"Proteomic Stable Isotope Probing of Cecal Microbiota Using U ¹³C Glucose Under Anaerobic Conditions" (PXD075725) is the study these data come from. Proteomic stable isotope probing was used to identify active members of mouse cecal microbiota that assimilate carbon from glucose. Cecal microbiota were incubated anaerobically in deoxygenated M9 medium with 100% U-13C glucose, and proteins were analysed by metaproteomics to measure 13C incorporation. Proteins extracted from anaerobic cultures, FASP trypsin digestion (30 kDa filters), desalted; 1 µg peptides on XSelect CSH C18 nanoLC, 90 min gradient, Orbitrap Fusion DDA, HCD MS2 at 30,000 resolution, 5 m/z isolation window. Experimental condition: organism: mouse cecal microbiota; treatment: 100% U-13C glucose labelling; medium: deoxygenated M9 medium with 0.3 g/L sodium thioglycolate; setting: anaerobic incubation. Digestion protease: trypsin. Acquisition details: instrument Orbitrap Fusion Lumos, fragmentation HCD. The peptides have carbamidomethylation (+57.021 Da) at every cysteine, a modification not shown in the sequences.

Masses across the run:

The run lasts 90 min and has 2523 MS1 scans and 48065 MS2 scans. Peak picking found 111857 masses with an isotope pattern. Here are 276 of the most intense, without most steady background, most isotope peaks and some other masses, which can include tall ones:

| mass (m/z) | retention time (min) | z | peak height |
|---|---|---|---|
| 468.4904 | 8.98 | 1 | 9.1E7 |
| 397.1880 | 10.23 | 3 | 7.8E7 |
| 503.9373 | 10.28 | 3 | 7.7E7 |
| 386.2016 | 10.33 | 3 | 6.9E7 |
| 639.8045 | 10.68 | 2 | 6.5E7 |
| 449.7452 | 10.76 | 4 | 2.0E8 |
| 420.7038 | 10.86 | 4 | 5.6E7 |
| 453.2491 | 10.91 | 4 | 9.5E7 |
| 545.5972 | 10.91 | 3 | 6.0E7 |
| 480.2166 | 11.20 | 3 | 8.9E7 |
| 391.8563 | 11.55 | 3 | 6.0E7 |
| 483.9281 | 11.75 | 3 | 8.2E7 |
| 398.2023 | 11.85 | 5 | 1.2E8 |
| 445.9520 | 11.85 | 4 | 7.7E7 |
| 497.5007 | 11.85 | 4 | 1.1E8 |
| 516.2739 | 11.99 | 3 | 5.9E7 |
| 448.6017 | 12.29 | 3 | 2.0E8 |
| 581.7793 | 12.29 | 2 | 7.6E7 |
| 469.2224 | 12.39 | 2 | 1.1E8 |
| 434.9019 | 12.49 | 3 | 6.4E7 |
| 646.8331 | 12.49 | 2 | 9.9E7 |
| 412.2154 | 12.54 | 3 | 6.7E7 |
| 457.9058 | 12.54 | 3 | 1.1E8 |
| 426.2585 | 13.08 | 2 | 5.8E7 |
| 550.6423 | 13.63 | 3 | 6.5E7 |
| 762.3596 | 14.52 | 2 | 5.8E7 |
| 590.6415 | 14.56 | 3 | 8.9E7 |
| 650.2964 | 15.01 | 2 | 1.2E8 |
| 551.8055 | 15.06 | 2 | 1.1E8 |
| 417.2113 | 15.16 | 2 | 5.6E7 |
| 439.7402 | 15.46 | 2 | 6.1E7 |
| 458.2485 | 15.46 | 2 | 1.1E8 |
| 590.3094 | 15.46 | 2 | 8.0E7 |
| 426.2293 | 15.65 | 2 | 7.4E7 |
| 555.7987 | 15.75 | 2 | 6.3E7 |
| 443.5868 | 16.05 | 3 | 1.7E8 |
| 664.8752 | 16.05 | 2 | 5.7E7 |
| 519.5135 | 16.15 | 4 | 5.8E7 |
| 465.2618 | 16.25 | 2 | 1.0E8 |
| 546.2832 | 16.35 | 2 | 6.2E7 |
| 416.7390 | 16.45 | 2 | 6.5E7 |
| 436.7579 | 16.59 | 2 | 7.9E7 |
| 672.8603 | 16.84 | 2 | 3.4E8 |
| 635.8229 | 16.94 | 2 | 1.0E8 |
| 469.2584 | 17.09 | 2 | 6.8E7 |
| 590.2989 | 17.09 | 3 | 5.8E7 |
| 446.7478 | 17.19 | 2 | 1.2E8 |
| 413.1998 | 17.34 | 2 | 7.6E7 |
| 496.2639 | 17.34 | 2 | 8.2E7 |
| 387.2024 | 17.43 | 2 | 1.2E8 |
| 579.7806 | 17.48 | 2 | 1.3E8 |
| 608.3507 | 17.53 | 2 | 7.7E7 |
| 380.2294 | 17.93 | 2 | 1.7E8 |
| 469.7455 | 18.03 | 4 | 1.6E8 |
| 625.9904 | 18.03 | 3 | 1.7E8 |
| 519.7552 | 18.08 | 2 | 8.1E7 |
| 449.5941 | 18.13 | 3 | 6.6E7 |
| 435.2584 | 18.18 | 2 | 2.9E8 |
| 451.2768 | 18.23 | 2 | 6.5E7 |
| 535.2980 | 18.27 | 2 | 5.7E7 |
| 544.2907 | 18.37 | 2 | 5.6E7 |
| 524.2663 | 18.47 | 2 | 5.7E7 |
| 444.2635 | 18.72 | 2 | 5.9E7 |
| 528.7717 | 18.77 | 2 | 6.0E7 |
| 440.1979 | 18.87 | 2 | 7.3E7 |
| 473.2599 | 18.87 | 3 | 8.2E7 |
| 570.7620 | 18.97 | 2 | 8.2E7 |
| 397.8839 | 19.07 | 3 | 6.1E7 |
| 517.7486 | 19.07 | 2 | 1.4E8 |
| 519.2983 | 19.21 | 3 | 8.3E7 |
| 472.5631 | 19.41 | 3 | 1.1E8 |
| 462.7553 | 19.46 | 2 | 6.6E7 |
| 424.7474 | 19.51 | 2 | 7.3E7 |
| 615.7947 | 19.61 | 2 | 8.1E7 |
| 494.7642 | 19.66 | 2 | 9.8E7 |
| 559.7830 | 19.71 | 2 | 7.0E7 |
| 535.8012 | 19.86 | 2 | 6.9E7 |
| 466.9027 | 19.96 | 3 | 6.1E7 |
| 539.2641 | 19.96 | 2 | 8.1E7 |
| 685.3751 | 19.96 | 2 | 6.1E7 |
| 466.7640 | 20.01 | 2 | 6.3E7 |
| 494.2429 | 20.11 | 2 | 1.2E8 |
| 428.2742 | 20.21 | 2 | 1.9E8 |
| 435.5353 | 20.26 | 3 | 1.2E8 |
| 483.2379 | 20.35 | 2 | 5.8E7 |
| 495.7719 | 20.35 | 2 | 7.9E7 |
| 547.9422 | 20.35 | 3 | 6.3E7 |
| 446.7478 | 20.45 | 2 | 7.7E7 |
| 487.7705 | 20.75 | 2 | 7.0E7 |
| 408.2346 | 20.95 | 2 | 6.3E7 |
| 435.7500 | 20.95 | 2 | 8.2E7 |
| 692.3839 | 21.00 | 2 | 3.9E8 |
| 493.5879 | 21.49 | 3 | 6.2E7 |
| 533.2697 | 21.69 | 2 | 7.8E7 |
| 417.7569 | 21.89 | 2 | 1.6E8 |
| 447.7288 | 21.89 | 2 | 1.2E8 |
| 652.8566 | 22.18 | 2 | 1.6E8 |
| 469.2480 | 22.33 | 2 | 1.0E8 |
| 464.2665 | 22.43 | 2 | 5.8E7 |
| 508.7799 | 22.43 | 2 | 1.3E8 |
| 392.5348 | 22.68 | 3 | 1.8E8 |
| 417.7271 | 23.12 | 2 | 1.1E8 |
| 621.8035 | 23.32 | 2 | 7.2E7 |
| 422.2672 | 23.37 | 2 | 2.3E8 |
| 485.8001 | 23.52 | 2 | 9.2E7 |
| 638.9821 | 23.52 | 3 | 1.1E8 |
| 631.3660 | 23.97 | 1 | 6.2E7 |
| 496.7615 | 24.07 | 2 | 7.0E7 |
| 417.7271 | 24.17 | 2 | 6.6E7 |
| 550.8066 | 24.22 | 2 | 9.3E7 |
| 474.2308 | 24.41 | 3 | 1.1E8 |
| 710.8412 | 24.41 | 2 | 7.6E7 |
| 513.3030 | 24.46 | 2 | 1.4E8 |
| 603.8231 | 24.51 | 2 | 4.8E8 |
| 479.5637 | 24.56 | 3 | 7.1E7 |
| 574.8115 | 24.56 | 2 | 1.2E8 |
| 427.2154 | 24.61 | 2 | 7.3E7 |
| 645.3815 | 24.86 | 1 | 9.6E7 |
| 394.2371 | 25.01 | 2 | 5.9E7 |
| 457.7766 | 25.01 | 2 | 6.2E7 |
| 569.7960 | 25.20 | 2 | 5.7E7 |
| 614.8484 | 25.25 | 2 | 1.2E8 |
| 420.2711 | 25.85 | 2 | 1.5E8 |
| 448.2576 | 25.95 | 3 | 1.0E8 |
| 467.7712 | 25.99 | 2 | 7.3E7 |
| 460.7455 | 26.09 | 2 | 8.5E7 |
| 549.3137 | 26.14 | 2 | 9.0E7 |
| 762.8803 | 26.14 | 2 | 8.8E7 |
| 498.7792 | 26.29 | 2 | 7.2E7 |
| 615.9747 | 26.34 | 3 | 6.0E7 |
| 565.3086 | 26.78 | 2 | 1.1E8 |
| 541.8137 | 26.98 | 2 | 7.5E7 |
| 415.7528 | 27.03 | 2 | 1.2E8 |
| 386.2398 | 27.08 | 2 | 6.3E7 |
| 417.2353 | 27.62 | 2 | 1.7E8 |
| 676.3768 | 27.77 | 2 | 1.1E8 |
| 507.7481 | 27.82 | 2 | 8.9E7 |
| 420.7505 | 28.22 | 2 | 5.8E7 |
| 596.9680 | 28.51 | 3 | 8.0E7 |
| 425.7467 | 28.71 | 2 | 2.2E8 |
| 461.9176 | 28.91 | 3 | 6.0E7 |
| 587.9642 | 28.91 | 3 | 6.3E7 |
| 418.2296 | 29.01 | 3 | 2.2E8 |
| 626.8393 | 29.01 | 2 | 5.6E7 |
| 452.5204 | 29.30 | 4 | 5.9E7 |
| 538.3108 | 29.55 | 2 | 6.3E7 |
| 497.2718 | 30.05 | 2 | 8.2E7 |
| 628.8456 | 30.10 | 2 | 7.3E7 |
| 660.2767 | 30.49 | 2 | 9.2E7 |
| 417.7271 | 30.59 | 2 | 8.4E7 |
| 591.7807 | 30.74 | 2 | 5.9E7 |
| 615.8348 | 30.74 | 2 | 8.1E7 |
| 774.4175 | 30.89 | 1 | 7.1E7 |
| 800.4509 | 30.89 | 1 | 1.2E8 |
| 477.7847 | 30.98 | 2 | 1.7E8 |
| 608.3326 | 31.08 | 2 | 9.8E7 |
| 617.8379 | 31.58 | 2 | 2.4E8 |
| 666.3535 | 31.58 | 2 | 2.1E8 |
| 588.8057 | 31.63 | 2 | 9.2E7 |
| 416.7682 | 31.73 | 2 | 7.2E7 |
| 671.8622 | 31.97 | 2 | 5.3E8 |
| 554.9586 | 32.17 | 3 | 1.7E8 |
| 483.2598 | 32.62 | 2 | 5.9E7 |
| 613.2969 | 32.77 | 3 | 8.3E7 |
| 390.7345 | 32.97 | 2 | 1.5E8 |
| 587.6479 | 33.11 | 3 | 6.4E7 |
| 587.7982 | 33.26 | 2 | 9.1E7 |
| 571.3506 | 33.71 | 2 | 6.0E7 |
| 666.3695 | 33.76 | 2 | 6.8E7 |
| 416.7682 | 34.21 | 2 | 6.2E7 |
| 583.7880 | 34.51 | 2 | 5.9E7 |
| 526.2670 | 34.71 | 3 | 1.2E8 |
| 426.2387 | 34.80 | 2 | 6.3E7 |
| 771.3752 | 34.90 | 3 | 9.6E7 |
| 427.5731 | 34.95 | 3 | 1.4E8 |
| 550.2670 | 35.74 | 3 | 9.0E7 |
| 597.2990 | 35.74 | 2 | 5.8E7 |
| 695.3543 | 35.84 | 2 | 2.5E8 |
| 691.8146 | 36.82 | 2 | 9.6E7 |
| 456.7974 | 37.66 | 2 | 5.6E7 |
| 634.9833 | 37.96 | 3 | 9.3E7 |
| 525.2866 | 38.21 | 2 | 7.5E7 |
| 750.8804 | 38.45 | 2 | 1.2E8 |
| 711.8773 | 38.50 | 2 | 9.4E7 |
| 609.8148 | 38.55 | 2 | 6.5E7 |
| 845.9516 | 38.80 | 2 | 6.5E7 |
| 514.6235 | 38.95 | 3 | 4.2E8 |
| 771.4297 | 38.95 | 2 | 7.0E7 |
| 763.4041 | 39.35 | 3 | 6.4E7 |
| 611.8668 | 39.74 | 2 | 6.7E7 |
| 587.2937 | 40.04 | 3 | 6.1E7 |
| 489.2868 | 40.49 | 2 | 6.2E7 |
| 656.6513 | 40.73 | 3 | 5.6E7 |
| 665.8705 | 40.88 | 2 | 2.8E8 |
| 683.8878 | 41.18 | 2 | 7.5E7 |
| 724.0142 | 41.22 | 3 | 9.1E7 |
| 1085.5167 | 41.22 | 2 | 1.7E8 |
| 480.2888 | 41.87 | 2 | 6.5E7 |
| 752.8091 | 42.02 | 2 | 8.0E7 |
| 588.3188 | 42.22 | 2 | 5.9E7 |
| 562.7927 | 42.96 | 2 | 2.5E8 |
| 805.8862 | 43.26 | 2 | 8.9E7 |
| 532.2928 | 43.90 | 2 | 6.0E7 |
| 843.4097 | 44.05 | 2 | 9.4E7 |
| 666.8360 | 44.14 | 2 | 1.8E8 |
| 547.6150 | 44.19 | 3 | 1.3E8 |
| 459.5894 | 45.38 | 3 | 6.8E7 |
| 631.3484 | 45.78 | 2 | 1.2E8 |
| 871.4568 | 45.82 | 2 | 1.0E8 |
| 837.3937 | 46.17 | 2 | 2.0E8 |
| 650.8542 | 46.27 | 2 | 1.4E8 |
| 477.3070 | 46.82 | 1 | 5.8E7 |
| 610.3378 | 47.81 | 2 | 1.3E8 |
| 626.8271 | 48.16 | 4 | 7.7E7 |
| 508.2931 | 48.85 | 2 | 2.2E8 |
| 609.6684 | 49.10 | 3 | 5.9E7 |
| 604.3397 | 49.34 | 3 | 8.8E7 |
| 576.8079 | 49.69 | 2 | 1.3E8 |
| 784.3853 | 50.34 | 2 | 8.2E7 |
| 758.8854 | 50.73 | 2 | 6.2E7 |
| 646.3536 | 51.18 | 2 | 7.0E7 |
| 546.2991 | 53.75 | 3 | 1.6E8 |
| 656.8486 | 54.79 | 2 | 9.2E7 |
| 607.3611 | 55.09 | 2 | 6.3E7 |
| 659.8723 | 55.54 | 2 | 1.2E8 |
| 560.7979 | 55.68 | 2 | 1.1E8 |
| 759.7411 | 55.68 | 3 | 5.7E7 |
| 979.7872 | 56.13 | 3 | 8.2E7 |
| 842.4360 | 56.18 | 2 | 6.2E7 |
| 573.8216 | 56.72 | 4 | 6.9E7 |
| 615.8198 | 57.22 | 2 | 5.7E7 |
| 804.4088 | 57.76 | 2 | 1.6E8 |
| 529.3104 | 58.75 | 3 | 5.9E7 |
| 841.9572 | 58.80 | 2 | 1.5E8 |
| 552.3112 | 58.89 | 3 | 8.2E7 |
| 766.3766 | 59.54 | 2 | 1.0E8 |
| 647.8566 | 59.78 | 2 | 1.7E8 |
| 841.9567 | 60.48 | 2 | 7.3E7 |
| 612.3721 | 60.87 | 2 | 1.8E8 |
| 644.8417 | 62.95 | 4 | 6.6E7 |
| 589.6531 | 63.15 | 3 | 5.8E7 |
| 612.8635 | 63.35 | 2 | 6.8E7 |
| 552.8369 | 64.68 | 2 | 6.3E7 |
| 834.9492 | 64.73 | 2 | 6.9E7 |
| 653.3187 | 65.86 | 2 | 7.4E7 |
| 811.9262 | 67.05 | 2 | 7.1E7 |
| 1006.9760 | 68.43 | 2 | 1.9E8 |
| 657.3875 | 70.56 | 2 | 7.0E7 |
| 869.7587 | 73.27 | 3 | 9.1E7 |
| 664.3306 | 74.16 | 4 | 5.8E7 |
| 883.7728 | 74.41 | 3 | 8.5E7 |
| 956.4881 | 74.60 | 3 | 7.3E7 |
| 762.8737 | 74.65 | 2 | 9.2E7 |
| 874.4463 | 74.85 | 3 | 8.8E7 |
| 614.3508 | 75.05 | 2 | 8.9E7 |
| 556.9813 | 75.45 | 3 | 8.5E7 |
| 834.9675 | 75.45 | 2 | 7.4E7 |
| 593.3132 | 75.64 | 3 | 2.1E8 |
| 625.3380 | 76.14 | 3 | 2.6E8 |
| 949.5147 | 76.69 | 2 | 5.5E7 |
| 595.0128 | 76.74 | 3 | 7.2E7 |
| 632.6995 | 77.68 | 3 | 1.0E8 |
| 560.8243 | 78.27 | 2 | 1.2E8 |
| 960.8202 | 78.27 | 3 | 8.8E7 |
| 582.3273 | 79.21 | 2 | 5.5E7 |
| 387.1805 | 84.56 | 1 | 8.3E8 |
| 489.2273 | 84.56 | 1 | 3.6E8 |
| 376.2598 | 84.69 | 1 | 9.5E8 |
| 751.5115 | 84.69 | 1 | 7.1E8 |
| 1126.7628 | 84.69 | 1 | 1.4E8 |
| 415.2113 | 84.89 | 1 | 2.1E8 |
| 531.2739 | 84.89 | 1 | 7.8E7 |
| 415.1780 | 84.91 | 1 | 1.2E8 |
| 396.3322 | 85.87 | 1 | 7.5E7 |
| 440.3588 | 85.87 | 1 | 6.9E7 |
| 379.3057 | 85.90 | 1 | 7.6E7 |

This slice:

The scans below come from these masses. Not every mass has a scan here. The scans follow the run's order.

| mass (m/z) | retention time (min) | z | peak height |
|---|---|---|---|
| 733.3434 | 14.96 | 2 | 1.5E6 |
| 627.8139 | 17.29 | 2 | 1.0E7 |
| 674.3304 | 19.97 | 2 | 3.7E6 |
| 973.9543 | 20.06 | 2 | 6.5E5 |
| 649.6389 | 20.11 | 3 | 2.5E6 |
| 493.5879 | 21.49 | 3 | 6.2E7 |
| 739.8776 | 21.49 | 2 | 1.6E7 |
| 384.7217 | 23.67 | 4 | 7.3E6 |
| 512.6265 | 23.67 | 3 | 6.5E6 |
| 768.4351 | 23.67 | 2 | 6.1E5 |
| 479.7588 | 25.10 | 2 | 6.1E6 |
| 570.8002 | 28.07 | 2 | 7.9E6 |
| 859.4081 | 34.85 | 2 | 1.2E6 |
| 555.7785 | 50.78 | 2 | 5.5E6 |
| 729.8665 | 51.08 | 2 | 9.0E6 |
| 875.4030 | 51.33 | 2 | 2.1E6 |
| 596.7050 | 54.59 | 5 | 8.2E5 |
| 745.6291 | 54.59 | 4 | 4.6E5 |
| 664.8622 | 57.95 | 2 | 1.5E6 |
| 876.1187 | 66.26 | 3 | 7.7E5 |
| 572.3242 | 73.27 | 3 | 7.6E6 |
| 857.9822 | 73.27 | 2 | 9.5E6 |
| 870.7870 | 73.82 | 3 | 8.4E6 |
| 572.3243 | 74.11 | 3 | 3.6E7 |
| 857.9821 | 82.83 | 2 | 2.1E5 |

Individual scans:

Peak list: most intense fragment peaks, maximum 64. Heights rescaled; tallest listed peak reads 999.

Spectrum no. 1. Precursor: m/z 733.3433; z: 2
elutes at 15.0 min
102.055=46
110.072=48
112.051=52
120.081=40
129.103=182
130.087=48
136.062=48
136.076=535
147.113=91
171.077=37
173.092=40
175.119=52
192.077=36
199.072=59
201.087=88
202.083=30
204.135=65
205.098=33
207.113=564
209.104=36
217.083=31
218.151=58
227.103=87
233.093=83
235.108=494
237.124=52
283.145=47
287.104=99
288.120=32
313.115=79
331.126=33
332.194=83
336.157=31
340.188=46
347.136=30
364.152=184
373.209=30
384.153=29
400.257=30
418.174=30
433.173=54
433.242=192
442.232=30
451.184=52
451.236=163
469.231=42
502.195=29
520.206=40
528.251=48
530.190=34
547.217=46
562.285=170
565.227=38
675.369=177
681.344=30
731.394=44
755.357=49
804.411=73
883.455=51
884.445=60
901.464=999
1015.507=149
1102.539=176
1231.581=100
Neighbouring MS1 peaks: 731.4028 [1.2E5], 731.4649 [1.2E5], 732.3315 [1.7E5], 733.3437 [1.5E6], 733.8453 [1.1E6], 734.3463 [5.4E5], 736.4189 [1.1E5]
Rank 1: YAESNPELETNAK
Match confidence: secure, 99%
Assigned peaks:
  102.055 Imm-E
  129.103 y1-H2O
  130.087 y1-NH3
  136.076 Imm-Y
  147.113 y1
  173.092 internal AE-CO
  199.072 internal ES-H2O
  201.087 internal AE
  202.083 internal SN
  207.113 a2
  217.083 internal ES
  218.151 y2
  227.103 internal PE
  235.108 b2
  288.120 internal AES
  313.115 internal ESN-H2O
  331.126 internal ESN
  332.194 y3
  336.157 a3
  340.188 internal PEL
  364.152 b3
  433.173 b4-H2O
  433.242 y4
  442.232 y8-H2O++
  451.184 b4
  451.236 y8++
  469.231 internal PELE
  547.217 b5-H2O
  562.285 y5
  565.227 b5
  675.369 y6
  804.411 y7
  883.455 y8-H2O
  884.445 y8-NH3
  901.464 y8
  1015.507 y9
  1102.539 y10
  1231.581 y11

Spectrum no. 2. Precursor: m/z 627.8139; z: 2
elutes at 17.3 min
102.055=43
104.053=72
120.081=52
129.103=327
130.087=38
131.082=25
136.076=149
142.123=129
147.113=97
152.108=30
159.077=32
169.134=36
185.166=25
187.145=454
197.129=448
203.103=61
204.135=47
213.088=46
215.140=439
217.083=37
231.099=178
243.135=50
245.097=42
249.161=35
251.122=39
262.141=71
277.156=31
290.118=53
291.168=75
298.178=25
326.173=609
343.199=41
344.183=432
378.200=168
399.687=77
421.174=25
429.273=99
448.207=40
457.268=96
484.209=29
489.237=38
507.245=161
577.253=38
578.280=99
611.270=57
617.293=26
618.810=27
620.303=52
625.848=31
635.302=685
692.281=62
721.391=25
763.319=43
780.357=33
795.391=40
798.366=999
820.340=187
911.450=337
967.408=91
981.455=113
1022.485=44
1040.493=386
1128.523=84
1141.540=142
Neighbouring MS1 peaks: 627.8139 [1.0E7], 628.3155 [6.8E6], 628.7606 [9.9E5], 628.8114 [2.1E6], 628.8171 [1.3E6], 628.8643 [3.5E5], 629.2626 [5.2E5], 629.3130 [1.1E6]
Rank 1: ITEIYGAESSGK
Match confidence: secure, 99%
Assigned peaks:
  102.055 Imm-E
  129.103 y1-H2O
  130.087 y1-NH3
  136.076 Imm-Y
  147.113 y1
  187.145 a2
  197.129 b2-H2O
  203.103 internal TE-CO
  204.135 y2
  213.088 internal TE-H2O
  215.140 b2
  217.083 internal ES
  231.099 internal TE
  243.135 internal EI
  249.161 internal IY-CO
  277.156 internal IY
  291.168 y3
  326.173 b3-H2O
  344.183 b3
  378.200 y4
  399.687 y8++
  421.174 internal YGAE
  429.273 a4
  457.268 b4
  489.237 y5-H2O
  507.245 y5
  578.280 y6
  617.293 y7-H2O
  618.810 parent-H2O++
  635.302 y7
  780.357 y8-H2O
  798.366 y8
  911.450 y9
  1022.485 y10-H2O
  1040.493 y10
  1141.540 y11

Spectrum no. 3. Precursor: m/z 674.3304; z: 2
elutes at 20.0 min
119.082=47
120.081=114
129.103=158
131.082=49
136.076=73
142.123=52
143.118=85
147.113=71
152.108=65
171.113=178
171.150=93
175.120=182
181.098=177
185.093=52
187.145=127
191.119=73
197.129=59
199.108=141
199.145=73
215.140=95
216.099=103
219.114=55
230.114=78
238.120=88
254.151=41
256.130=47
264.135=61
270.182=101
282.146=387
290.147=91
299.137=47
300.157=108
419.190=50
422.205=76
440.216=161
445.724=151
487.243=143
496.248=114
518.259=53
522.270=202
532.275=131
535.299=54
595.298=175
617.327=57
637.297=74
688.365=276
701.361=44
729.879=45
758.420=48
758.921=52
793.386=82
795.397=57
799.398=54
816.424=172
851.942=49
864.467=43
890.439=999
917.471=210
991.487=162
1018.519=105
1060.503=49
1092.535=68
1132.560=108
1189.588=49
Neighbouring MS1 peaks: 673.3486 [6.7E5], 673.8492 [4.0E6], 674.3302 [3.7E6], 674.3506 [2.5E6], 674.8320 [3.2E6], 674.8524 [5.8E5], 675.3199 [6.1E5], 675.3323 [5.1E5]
Rank 1: GTPTTPGVDSPYR
Match confidence: secure, 99%
Assigned peaks:
  131.082 a2
  136.076 Imm-Y
  175.120 y1
  238.120 b3-H2O
  254.151 internal PGV
  256.130 b3
  282.146 internal TPT-H2O
  300.157 internal TPT
  440.216 b5-H2O
  445.724 y8++
  487.243 y9-H2O++
  496.248 y9++
  522.270 y4
  595.298 y11++
  637.297 y5
  793.386 y7
  890.439 y8
  991.487 y9
  1092.535 y10
  1189.588 y11
Apparently also in the isolation window: LTNTTQGVLEDR, charge 2, m/z 673.85; its peaks: b2 215.140, y2 290.147, y3 419.190, y4 532.275, y6 688.365, y7 816.424, y8 917.471, y9 1018.519, y10 1132.560

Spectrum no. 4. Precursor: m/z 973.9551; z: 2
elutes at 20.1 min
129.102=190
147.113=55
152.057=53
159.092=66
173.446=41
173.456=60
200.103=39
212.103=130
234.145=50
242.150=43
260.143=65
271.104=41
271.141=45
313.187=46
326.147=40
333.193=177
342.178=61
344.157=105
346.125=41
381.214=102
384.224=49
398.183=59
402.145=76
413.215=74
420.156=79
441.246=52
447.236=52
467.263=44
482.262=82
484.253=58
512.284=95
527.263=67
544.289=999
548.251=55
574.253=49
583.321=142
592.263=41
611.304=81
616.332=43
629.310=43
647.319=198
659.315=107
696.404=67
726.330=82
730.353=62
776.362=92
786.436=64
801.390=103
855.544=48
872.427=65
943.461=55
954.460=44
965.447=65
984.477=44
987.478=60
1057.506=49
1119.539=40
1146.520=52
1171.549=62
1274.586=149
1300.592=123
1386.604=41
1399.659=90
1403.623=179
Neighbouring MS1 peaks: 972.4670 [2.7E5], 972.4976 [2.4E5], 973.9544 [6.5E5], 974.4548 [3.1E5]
Rank 1: GGSSMKVENNAAAADPNWK
Match confidence: secure, 99%
Assigned peaks:
  129.102 y1-H2O
  147.113 y1
  159.092 Imm-W
  212.103 internal PN
  260.143 internal MK
  271.104 b4-H2O
  333.193 y2
  398.183 internal PNW
  402.145 b5-H2O
  420.156 b5
  447.236 y3
  527.263 y4-NH3
  544.289 y4
  548.251 b6
  629.310 b7-H2O
  647.319 b7
  659.315 y5
  730.353 y6
  776.362 b8
  801.390 y7
  872.427 y8
  943.461 y9
  965.447 parent-NH3++
  1057.506 y10
  1146.520 b12
  1171.549 y11
  1300.592 y12
  1386.604 b15-NH3
  1399.659 y13
  1403.623 b15

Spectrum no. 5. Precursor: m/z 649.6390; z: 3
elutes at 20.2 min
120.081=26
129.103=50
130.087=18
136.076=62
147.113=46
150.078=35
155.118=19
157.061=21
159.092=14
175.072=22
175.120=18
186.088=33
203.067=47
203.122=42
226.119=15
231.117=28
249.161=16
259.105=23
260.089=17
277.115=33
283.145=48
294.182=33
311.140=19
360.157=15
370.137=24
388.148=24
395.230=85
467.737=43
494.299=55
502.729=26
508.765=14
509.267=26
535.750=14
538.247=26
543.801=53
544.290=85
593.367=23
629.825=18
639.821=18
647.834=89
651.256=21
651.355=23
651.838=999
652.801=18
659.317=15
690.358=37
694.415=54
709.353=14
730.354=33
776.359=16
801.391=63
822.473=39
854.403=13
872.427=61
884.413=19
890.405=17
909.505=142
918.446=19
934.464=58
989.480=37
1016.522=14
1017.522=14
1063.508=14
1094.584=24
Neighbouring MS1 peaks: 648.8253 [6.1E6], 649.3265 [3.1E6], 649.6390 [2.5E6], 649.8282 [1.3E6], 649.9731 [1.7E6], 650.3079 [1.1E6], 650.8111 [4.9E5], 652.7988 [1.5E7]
Same neutral mass as scan 4, in a different charge state and at about the same time. Shared peaks include that scan's b8, y1, y4, y5, y6, y7 and y8.
Rank 1: GGSSMKVENNAAAADPNWK
Match confidence: probable, 90%
Assigned peaks:
  129.103 y1-H2O
  130.087 y1-NH3
  147.113 y1
  159.092 Imm-W
  502.729 b10++
  538.247 b11++
  544.290 y4
  659.317 y5
  730.354 y6
  776.359 b8
  801.391 y7
  872.427 y8
  890.405 b9

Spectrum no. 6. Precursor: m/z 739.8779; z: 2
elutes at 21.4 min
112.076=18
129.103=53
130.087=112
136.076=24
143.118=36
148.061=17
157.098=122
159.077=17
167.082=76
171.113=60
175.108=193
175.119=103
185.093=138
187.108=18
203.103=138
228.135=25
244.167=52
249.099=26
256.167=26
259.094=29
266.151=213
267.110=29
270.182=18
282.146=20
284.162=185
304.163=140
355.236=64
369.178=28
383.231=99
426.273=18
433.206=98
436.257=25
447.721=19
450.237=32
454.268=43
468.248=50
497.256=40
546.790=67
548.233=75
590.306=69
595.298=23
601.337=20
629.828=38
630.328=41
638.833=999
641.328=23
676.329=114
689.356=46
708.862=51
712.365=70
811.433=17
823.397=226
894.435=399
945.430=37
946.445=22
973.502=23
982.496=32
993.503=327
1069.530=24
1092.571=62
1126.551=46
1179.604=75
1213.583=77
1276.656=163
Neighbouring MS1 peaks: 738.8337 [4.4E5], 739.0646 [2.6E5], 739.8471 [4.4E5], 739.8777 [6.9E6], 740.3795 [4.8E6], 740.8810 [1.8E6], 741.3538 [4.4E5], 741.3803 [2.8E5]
Rank 1: not identified

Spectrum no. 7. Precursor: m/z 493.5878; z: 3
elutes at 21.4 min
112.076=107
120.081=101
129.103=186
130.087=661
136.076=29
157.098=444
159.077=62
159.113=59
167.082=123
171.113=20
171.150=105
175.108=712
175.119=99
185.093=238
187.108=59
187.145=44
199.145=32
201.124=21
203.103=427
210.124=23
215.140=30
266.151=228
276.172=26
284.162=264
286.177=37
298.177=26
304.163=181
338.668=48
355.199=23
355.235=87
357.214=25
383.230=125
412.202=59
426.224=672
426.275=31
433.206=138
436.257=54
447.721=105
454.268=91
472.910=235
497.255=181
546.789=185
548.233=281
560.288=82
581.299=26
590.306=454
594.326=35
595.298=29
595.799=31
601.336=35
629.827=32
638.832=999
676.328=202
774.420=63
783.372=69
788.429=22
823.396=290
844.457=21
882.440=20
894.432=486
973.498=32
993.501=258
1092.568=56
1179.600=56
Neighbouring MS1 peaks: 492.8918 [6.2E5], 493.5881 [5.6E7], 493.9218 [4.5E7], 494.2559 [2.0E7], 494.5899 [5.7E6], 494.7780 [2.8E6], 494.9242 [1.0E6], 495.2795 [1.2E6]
Rank 1: TTPSVVAFKDD(me)ER
Match confidence: probable, 85%
Assigned peaks:
  120.081 Imm-F
  159.113 internal SV-CO
  171.113 internal VA
  171.150 internal VV-CO
  175.108 a2
  175.119 y1
  185.093 b2-H2O
  187.108 internal SV
  199.145 internal VV
  203.103 b2
  266.151 internal PSV-H2O
  276.172 internal FK
  284.162 internal PSV
  286.177 internal SVV
  304.163 y2
  338.668 y5++
  357.214 internal SVVA
  383.230 internal PSVV
  412.202 y6++
  426.224 y11+++
  433.206 y3
  447.721 y7++
  454.268 internal PSVVA
  497.255 y8++
  546.789 y9++
  548.233 y4
  581.299 y10-H2O++
  590.306 y10++
  601.336 internal PSVVAF
  629.827 y11-H2O++
  638.832 y11++
  676.328 y5
  823.396 y6
  894.432 y7
  993.501 y8
  1092.568 y9
  1179.600 y10

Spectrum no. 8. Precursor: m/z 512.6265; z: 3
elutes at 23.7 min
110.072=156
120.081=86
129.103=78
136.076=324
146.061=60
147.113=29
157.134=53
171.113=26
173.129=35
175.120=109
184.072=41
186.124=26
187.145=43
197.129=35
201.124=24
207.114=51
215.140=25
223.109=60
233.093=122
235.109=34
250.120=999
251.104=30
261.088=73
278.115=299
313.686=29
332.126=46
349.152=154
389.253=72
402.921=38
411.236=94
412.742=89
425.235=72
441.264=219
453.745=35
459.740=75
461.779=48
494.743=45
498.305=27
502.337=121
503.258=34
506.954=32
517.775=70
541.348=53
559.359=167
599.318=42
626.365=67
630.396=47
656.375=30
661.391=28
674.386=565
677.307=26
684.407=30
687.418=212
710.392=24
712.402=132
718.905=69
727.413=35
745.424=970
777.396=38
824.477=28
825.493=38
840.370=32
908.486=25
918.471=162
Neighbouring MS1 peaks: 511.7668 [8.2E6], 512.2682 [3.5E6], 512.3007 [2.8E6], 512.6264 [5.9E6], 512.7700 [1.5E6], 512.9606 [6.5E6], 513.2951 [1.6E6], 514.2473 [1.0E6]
Rank 1: VDDRIIHGQIITR
Match confidence: secure, 99%
Assigned peaks:
  110.072 Imm-H
  175.120 y1
  186.124 y3-H2O++
  235.109 b4-NH3++
  389.253 y3
  402.921 y10+++
  412.742 y7++
  425.235 b7++
  441.264 y11+++
  453.745 b8++
  498.305 internal DRII
  502.337 y4
  506.954 parent-NH3+++
  517.775 b9++
  599.318 b5
  630.396 y5
  661.391 y11++
  684.407 a6
  687.418 y6
  710.392 y12-NH3++
  712.402 b6
  718.905 y12++
  824.477 y7

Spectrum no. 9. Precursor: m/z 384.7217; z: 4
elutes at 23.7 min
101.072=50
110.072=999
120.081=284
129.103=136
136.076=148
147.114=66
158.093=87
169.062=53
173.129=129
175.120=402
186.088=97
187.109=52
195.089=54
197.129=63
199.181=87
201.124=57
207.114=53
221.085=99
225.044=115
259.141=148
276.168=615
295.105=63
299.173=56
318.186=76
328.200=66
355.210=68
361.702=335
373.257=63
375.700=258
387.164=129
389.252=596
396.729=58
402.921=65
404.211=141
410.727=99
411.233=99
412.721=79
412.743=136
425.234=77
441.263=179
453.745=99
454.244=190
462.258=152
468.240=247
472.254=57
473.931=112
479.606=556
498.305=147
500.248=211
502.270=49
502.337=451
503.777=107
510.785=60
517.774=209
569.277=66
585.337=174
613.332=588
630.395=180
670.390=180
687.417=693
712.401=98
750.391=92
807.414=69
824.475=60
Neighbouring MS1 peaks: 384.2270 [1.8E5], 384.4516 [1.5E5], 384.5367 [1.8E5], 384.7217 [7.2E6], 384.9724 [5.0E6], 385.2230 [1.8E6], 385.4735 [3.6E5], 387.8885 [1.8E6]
Same neutral mass as scan 8, at another charge and at about the same time. Recurring here: that scan's y3, y4, y5, y6, y7, y7++, y10+++ and y11+++.
Rank 1: VDDRIIHGQIITR
Match confidence: secure, 99%
Assigned peaks:
  101.072 Imm-Q
  110.072 Imm-H
  158.093 y1-NH3
  175.120 y1
  186.088 internal GQ
  187.109 a2
  195.089 internal HG
  259.141 y2-NH3
  276.168 y2
  299.173 internal GQI
  387.164 internal DDR
  389.252 y3
  402.921 y10+++
  412.743 y7++
  425.234 b7++
  441.263 y11+++
  453.745 b8++
  479.606 y12+++
  498.305 internal DRII
  500.248 internal DDRI
  502.337 y4
  517.774 b9++
  630.395 y5
  670.390 y6-NH3
  687.417 y6
  712.401 b6
  824.475 y7

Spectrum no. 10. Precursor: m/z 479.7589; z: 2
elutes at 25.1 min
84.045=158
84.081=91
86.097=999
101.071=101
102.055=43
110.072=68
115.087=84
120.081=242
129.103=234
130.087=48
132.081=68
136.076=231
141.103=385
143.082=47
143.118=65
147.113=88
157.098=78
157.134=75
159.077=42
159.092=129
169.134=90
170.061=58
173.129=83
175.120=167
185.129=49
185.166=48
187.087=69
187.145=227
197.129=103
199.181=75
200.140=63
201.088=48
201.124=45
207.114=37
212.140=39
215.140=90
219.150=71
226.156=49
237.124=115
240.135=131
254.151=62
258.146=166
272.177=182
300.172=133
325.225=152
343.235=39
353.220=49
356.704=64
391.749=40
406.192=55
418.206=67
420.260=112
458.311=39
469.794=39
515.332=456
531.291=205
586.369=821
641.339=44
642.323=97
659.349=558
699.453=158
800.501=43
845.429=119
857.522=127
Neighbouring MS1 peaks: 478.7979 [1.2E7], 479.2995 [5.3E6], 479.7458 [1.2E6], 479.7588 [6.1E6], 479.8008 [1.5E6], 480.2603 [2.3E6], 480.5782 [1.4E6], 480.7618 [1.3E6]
Rank 1: IWQINER
Match confidence: secure, 99%
Assigned peaks:
  84.045 Imm-E-H2O
  86.097 Imm-L/I
  101.071 Imm-Q
  102.055 Imm-E
  159.092 Imm-W
  175.120 y1
  272.177 a2
  300.172 b2
  418.206 y3
  531.291 y4
  641.339 y5-H2O
  642.323 y5-NH3
  659.349 y5
  845.429 y6

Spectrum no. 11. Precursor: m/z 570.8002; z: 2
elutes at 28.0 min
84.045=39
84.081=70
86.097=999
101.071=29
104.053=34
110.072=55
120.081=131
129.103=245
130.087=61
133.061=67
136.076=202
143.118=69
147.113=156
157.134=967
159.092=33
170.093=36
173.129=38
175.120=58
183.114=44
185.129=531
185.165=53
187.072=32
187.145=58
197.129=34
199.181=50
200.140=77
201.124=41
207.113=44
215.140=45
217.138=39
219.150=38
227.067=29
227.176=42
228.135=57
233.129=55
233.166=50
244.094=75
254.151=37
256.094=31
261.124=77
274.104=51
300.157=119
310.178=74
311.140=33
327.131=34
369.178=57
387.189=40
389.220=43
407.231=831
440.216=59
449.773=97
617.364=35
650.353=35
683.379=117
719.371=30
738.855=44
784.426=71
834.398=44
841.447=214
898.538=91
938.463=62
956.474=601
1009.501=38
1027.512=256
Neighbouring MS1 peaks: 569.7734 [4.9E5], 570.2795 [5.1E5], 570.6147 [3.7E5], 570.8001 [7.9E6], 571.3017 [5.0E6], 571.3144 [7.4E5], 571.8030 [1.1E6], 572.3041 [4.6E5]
Rank 1: LADGTIYPYK
Match confidence: secure, 99%
Assigned peaks:
  84.081 Imm-K-NH3
  86.097 Imm-L/I
  129.103 y1-H2O
  130.087 y1-NH3
  136.076 Imm-Y
  147.113 y1
  157.134 a2
  185.129 b2
  187.072 internal AD
  187.145 internal TI-CO
  197.129 internal TI-H2O
  215.140 internal TI
  233.129 internal YP-CO
  244.094 internal ADG
  256.094 internal DGT-H2O
  261.124 internal YP
  274.104 internal DGT
  300.157 b3
  310.178 y2
  387.189 internal DGTI
  389.220 y3-H2O
  407.231 y3
  440.216 b5-H2O
  683.379 y5
  784.426 y6
  841.447 y7
  938.463 y8-H2O
  956.474 y8
  1009.501 y9-H2O
  1027.512 y9

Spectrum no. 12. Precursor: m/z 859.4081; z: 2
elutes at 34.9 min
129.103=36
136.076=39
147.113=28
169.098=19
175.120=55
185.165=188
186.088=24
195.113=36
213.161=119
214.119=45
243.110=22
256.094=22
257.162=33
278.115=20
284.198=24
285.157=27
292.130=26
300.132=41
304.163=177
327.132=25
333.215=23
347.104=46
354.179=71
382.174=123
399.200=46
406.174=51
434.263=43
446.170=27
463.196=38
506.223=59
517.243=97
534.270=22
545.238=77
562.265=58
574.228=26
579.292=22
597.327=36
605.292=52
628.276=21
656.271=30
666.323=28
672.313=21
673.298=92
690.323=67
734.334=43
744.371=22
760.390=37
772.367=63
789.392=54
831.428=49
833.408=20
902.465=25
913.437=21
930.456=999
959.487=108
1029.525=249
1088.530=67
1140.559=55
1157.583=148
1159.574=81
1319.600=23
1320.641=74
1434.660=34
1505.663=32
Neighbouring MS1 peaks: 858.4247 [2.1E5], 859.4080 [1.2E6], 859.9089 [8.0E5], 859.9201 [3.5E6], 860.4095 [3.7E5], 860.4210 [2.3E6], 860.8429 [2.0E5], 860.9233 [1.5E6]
Rank 1: IVADCAEGAAYYTSVK
Match confidence: secure, 99%
Assigned peaks:
  129.103 y1-H2O
  136.076 Imm-Y
  147.113 y1
  185.165 a2
  213.161 b2
  284.198 b3
  333.215 y3
  347.104 internal ADC
  434.263 y4
  446.170 internal VADC
  597.327 y5
  760.390 y6
  831.428 y7
  902.465 y8
  959.487 y9
  1088.530 y10
  1159.574 y11
  1319.600 y12
  1505.663 y14
Apparently also in the isolation window: VGGANYQVPVEVSDER, charge 2, m/z 859.92; its peaks: y1 175.120, b3 214.119, b4 285.157, y2 304.163, b5 399.200, y4 506.223, b6 562.265, y5 605.292, b7 690.323, y6 734.334, b8 789.392, y7 833.408, y8 930.456, y9 1029.525, y10 1157.583, y11 1320.641

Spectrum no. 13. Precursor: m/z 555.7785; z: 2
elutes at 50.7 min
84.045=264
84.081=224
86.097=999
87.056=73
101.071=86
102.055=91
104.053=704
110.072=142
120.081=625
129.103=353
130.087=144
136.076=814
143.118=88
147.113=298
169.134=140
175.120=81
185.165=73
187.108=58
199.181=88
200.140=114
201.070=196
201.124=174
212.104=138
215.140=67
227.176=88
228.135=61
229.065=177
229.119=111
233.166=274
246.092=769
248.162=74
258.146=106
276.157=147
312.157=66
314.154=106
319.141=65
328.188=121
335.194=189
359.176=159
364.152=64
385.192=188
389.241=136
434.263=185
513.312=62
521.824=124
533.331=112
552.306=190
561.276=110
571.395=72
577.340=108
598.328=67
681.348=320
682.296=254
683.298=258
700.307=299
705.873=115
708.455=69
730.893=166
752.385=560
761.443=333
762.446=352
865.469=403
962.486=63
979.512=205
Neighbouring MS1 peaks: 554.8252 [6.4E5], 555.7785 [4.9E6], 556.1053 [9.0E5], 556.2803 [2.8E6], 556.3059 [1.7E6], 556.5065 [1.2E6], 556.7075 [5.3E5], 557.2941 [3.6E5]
Rank 1: MNLAEYLEK
Match confidence: secure, 99%
Assigned peaks:
  84.045 Imm-E-H2O
  84.081 Imm-K-NH3
  86.097 Imm-L/I
  87.056 Imm-N
  102.055 Imm-E
  104.053 Imm-M
  129.103 y1-H2O
  130.087 y1-NH3
  136.076 Imm-Y
  147.113 y1
  200.140 internal NL-CO
  228.135 internal NL
  229.065 b2-NH3
  246.092 b2
  258.146 y2-H2O
  276.157 y2
  359.176 b3
  364.152 internal AEY
  389.241 y3
  552.306 y4
  681.348 y5
  752.385 y6
  865.469 y7
  962.486 y8-NH3
  979.512 y8

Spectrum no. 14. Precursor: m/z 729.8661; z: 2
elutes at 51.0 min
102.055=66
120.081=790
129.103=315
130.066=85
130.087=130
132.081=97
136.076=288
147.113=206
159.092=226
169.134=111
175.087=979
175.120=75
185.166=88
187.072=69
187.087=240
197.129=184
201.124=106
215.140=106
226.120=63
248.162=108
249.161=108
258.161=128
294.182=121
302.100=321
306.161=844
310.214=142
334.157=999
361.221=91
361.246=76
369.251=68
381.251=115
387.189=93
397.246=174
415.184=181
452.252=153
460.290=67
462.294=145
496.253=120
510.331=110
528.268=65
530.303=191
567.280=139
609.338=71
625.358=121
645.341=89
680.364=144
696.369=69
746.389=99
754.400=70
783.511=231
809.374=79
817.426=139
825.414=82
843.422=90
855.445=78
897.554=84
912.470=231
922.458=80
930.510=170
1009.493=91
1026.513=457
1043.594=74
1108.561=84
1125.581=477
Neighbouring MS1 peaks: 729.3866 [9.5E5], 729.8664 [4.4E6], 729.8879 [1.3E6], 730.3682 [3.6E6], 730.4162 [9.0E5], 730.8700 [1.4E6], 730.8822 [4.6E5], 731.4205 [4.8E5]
Rank 1: unknown
Seems to contain ions of: DADIILATGGPGMVK, charge 2, m/z 729.39; its peaks: y1 147.113, b2 187.072, b3 302.100, b4 415.184, b5 528.268, y7 645.341, y8 746.389, y9 817.426, y10 930.510, y11 1043.594

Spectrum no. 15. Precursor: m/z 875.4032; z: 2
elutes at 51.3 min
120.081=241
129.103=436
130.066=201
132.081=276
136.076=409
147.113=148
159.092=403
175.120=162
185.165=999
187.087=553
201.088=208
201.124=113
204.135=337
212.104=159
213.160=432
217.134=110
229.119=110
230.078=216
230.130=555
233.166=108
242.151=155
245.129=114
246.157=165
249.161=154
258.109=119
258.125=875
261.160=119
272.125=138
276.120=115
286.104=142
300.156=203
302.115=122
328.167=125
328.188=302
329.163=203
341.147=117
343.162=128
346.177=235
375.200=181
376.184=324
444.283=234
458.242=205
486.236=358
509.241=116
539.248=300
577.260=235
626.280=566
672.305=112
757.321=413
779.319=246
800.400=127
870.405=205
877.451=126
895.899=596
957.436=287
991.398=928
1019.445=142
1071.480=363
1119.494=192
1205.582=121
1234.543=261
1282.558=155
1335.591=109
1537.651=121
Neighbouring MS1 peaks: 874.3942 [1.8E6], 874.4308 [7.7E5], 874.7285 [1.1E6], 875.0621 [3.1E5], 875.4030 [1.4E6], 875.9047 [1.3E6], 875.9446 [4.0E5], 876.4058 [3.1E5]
Rank 1: VLDSTYNSLMSYGDGK
Match confidence: secure, 99%
Assigned peaks:
  129.103 y1-H2O
  136.076 Imm-Y
  147.113 y1
  185.165 a2
  204.135 y2
  213.160 b2
  230.078 internal GDG
  328.188 b3
  376.184 y4
  539.248 y5
  626.280 y6
  757.321 y7
  870.405 y8
  957.436 y9
  1071.480 y10
  1234.543 y11
  1335.591 y12
  1537.651 y14

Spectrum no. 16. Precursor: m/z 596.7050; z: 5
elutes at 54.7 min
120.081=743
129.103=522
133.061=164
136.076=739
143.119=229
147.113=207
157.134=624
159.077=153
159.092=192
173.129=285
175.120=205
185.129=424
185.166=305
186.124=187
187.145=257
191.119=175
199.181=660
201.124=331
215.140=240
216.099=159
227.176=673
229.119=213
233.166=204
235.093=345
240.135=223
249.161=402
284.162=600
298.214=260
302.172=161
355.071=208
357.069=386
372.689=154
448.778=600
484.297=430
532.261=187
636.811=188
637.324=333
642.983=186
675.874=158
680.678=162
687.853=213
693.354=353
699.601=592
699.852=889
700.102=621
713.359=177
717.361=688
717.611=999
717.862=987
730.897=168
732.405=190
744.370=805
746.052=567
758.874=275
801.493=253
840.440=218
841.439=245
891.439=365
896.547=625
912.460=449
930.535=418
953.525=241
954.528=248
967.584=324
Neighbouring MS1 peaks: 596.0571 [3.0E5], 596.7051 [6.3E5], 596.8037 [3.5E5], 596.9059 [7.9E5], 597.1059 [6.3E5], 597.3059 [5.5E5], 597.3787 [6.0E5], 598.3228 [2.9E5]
Rank 1: IANEMGKPVITATHMLESMQGNPRPTR
Match confidence: probable, 90%
Assigned peaks:
  157.134 a2
  175.120 y1
  185.129 b2
  372.689 b7++
  636.811 y11++
  642.983 y17+++
  680.678 y18+++
  693.354 y12++
  744.370 b7
  746.052 y20+++
  758.874 y13++

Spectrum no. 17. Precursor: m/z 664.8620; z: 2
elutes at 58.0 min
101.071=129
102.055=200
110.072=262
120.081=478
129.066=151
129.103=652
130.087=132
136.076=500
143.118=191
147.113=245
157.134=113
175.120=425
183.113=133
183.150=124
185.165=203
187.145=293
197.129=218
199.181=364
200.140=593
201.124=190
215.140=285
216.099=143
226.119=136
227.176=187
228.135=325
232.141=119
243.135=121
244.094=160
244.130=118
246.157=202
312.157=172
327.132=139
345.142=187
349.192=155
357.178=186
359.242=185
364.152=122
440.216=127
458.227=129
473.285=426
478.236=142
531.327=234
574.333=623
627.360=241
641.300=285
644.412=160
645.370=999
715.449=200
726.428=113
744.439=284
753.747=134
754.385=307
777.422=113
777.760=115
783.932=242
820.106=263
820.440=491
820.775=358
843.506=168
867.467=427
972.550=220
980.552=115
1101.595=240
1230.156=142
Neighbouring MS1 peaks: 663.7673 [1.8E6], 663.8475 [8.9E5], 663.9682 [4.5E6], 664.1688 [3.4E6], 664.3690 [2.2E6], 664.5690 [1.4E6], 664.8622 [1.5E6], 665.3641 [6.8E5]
Rank 1: NLEEQAISLVGR
Match confidence: secure, 99%
Assigned peaks:
  101.071 Imm-Q
  102.055 Imm-E
  175.120 y1
  200.140 a2
  228.135 b2
  232.141 y2
  357.178 b3
  531.327 y5
  644.412 y6
  715.449 y7
  843.506 y8
  972.550 y9
  1101.595 y10

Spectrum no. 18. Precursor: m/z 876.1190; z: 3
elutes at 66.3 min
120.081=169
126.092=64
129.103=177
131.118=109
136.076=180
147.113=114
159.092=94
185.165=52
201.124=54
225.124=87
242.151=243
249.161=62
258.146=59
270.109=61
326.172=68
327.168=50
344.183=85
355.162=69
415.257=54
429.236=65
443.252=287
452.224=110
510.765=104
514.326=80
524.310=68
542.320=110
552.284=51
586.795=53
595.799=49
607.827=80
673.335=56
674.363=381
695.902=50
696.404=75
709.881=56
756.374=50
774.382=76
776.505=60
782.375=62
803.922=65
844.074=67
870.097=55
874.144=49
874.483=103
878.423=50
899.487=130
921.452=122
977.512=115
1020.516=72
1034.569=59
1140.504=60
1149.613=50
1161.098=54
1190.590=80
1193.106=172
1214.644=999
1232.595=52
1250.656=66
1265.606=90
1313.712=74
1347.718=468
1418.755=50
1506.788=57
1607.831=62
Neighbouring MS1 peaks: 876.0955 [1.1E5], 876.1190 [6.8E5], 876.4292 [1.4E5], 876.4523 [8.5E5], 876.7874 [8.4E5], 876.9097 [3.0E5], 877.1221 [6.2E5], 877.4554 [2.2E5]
Rank 1: LQGM(ox)NITFVTSAPTDEEGFALLKK
Match confidence: secure, 99%
Assigned peaks:
  120.081 Imm-F
  129.103 y1-H2O
  147.113 y1
  225.124 b2-NH3
  242.151 b2
  673.335 b6
  674.363 y12++
  709.881 y13++
  756.374 b7-H2O
  774.382 b7
  776.505 y7
  803.922 y15++
  921.452 b8
  977.512 y18++
  1020.516 b9
  1149.613 y10
  1190.590 b11-H2O
  1193.106 y22++
  1250.656 y11
  1347.718 y12
  1418.755 y13

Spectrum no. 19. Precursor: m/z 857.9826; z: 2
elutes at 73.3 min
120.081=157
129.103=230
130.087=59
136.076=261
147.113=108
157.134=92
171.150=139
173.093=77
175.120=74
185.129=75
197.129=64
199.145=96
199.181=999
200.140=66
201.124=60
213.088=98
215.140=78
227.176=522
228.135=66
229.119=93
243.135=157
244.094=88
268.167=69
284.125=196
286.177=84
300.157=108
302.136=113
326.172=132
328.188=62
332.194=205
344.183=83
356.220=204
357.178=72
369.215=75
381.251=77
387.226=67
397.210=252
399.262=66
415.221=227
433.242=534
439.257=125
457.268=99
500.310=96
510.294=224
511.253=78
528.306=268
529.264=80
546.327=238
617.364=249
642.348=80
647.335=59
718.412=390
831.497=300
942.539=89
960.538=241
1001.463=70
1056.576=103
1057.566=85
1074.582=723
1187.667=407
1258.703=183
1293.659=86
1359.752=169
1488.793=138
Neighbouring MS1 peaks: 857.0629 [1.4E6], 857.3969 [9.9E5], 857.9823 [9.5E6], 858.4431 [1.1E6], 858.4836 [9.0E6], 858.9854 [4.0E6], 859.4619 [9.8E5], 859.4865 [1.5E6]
Rank 1: IIETAINELTAITGQK
Match confidence: uncertain, 50%
Lower-ranked matches: LIETAINEITAITGQK, uncertain, 50%
The sequence fits with Ile and with Leu.
Assigned peaks for the first candidate:
  129.103 y1-H2O
  130.087 y1-NH3
  147.113 y1
  157.134 internal AI-CO
  173.093 internal TA
  185.129 internal AI
  197.129 internal LT-H2O
  199.181 a2
  200.140 internal IN-CO
  215.140 internal LT
  227.176 b2
  228.135 internal IN
  243.135 internal IE
  244.094 internal NE
  268.167 internal TAI-H2O
  284.125 internal ETA-H2O
  286.177 internal TAI
  302.136 internal ETA
  326.172 internal IET-H2O
  332.194 y3
  344.183 internal IET
  356.220 b3
  357.178 internal INE
  387.226 internal TAIT
  399.262 internal LTAI
  415.221 internal IETA
  433.242 y4
  439.257 b4-H2O
  457.268 b4
  500.310 a5
  510.294 b5-H2O
  528.306 b5
  546.327 y5
  617.364 y6
  718.412 y7
  831.497 y8
  960.538 y9
  1056.576 y10-H2O
  1074.582 y10
  1187.667 y11
  1258.703 y12
  1359.752 y13
  1488.793 y14

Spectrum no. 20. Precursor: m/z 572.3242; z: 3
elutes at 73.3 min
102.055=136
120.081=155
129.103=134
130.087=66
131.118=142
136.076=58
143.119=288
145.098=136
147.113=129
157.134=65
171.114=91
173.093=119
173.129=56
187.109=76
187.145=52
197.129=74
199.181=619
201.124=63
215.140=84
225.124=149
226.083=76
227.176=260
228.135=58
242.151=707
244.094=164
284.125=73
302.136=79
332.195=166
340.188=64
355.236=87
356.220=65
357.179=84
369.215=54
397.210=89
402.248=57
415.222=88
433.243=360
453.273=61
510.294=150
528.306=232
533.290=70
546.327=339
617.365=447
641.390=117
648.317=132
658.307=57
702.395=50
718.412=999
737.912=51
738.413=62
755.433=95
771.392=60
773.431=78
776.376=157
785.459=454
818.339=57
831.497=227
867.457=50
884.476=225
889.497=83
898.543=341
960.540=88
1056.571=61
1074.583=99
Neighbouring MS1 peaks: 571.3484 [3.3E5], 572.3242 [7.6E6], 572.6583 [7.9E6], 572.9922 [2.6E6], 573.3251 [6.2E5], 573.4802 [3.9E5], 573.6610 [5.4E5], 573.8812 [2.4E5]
Rank 1: IIETAINELTAITGQK
Match confidence: uncertain, 50%
Lower-ranked matches: LIETAINEITAITGQK, uncertain, 50%
The sequence fits with Ile and with Leu.
Assigned peaks for the first candidate:
  102.055 Imm-E
  129.103 y1-H2O
  130.087 y1-NH3
  145.098 internal TA-CO
  147.113 y1
  173.093 internal TA
  187.145 internal LT-CO
  197.129 internal LT-H2O
  199.181 a2
  215.140 internal LT
  226.083 internal NE-H2O
  227.176 b2
  228.135 internal IN
  244.094 internal NE
  284.125 internal ETA-H2O
  302.136 internal ETA
  332.195 y3
  356.220 b3
  357.179 internal INE
  415.222 internal IETA
  433.243 y4
  510.294 b5-H2O
  528.306 b5
  546.327 y5
  617.365 y6
  641.390 b6
  718.412 y7
  738.413 b7-NH3
  755.433 b7
  831.497 y8
  867.457 b8-NH3
  884.476 b8
  960.540 y9
  1056.571 y10-H2O
  1074.583 y10

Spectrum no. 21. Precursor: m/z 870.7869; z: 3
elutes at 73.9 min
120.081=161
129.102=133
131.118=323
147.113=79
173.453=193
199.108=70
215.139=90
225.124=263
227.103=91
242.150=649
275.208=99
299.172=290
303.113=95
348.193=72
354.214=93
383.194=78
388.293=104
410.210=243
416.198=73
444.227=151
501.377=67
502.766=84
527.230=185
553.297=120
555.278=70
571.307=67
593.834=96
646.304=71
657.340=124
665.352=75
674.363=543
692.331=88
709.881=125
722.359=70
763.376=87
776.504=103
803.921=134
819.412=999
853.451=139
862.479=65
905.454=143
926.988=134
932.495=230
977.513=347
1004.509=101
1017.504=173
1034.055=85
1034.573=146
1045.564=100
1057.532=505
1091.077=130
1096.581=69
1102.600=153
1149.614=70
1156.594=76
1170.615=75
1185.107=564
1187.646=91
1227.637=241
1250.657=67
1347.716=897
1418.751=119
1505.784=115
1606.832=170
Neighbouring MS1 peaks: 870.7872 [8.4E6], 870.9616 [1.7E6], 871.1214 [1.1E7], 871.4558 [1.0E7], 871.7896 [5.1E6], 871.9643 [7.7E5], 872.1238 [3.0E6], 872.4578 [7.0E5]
Compared with scan 18, this peptide measures about 16.00 Da lighter. Shared peaks include that scan's y10, y11, y12, y12++, y13, y13++, y15++ and y18++. Moved by the same mass, divided by the ion's charge: that scan's b6 to 657.340, b8 to 905.454, y22++ to 1185.107.
Rank 1: LQGMNITFVTSAPTDEEGFALLKK
Match confidence: secure, 99%
Assigned peaks:
  120.081 Imm-F
  129.102 y1-H2O
  147.113 y1
  199.108 internal PT
  215.139 internal IT
  225.124 b2-NH3
  242.150 b2
  275.208 y2
  299.172 b3
  303.113 internal GMN
  348.193 internal TFV
  388.293 y3
  416.198 internal GMNI
  501.377 y4
  527.230 b5-NH3
  657.340 b6
  665.352 y12-H2O++
  674.363 y12++
  709.881 y13++
  776.504 y7
  803.921 y15++
  853.451 y16++
  905.454 b8
  926.988 y17++
  977.513 y18++
  1034.055 y19++
  1091.077 y20++
  1149.614 y10
  1156.594 y21++
  1185.107 y22++
  1250.657 y11
  1347.716 y12
  1418.751 y13
  1505.784 y14
  1606.832 y15

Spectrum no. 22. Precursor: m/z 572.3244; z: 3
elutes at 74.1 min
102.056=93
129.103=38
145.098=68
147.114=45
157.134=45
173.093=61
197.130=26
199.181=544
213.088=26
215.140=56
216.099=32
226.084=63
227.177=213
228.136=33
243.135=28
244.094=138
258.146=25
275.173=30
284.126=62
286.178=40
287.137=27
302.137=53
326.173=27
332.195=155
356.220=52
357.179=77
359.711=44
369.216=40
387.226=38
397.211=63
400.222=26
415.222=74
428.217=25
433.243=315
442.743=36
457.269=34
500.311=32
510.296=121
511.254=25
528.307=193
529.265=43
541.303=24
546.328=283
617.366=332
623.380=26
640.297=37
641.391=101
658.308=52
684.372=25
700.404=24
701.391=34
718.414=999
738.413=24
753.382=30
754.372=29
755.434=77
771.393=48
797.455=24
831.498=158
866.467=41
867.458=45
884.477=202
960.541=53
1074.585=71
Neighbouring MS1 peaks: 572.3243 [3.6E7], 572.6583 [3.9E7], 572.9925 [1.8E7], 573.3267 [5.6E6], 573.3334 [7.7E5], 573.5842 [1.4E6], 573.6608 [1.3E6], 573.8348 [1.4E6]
Rank 1: IIETAINELTAITGQK
Match confidence: uncertain, 50%
Lower-ranked matches: LIETAINEITAITGQK, uncertain, 50%
The sequence fits with Ile and with Leu.
Assigned peaks for the first candidate:
  102.056 Imm-E
  129.103 y1-H2O
  145.098 internal TA-CO
  147.114 y1
  173.093 internal TA
  197.130 internal LT-H2O
  199.181 a2
  215.140 internal LT
  216.099 internal NE-CO
  226.084 internal NE-H2O
  227.177 b2
  228.136 internal IN
  243.135 internal IE
  244.094 internal NE
  258.146 y2-NH3
  275.173 y2
  284.126 internal ETA-H2O
  286.178 internal TAI
  287.137 internal TGQ
  302.137 internal ETA
  332.195 y3
  356.220 b3
  357.179 internal INE
  359.711 y7++
  387.226 internal TAIT
  400.222 internal TAIN
  415.222 internal IETA
  428.217 internal AINE
  433.243 y4
  457.269 b4
  500.311 a5
  510.296 b5-H2O
  528.307 b5
  546.328 y5
  617.366 y6
  623.380 b6-H2O
  641.391 b6
  700.404 y7-H2O
  701.391 y7-NH3
  718.414 y7
  738.413 b7-NH3
  755.434 b7
  831.498 y8
  866.467 b8-H2O
  867.458 b8-NH3
  884.477 b8
  960.541 y9
  1074.585 y10

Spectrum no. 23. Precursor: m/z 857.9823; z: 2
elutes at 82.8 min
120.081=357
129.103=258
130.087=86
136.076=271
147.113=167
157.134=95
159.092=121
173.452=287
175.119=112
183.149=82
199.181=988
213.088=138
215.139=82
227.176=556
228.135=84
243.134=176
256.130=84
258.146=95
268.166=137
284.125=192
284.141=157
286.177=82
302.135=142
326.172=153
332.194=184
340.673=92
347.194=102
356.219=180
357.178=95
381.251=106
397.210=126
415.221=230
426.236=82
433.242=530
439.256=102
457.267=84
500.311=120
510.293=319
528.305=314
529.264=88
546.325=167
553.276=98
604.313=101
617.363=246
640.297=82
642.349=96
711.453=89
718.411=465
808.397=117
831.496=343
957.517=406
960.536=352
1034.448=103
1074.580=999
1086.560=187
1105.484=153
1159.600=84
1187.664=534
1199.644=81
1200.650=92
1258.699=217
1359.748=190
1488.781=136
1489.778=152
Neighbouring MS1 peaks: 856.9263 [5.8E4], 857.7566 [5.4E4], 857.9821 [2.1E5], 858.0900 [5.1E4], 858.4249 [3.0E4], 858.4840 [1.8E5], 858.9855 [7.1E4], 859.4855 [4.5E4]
Rank 1: IIETAINELTAITGQK
Match confidence: uncertain, 50%
Lower-ranked matches: LIETAINEITAITGQK, uncertain, 50%
The sequence fits with Ile and with Leu.
Assigned peaks for the first candidate:
  129.103 y1-H2O
  130.087 y1-NH3
  147.113 y1
  199.181 a2
  215.139 internal LT
  227.176 b2
  228.135 internal IN
  243.134 internal IE
  258.146 y2-NH3
  268.166 internal TAI-H2O
  284.125 internal ETA-H2O
  286.177 internal TAI
  302.135 internal ETA
  332.194 y3
  356.219 b3
  357.178 internal INE
  415.221 internal IETA
  433.242 y4
  439.256 b4-H2O
  457.267 b4
  500.311 a5
  510.293 b5-H2O
  528.305 b5
  546.325 y5
  617.363 y6
  718.411 y7
  831.496 y8
  960.536 y9
  1074.580 y10
  1187.664 y11
  1258.699 y12
  1359.748 y13
  1488.781 y14
  1489.778 y14 iso1

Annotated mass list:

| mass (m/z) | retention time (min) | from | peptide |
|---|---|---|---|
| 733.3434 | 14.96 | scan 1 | YAESNPELETNAK |
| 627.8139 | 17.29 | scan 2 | ITEIYGAESSGK |
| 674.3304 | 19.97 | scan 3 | GTPTTPGVDSPYR |
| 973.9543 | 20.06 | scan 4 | GGSSMKVENNAAAADPNWK |
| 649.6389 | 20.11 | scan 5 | GGSSMKVENNAAAADPNWK |
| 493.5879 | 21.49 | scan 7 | TTPSVVAFKDD(me)ER |
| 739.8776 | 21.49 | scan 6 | unlabelled |
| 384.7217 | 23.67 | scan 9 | VDDRIIHGQIITR |
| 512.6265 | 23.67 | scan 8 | VDDRIIHGQIITR |
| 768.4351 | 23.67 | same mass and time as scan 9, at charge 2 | VDDRIIHGQIITR |
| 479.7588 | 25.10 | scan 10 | IWQINER |
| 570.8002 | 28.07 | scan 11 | LADGTIYPYK |
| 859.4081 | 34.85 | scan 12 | IVADCAEGAAYYTSVK |
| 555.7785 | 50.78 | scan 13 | MNLAEYLEK |
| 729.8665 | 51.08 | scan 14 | unlabelled |
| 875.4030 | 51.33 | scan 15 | VLDSTYNSLMSYGDGK |
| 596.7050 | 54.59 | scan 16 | IANEMGKPVITATHMLESMQGNPRPTR |
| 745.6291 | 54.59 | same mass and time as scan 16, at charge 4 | IANEMGKPVITATHMLESMQGNPRPTR |
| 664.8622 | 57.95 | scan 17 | NLEEQAISLVGR |
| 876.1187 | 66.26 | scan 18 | LQGM(ox)NITFVTSAPTDEEGFALLKK |
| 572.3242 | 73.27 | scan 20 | IIETAINELTAITGQK (I or L uncertain) |
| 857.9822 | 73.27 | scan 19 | IIETAINELTAITGQK (I or L uncertain) |
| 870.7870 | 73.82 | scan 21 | LQGMNITFVTSAPTDEEGFALLKK |
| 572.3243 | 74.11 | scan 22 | IIETAINELTAITGQK (I or L uncertain) |
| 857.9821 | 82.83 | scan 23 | IIETAINELTAITGQK (I or L uncertain) |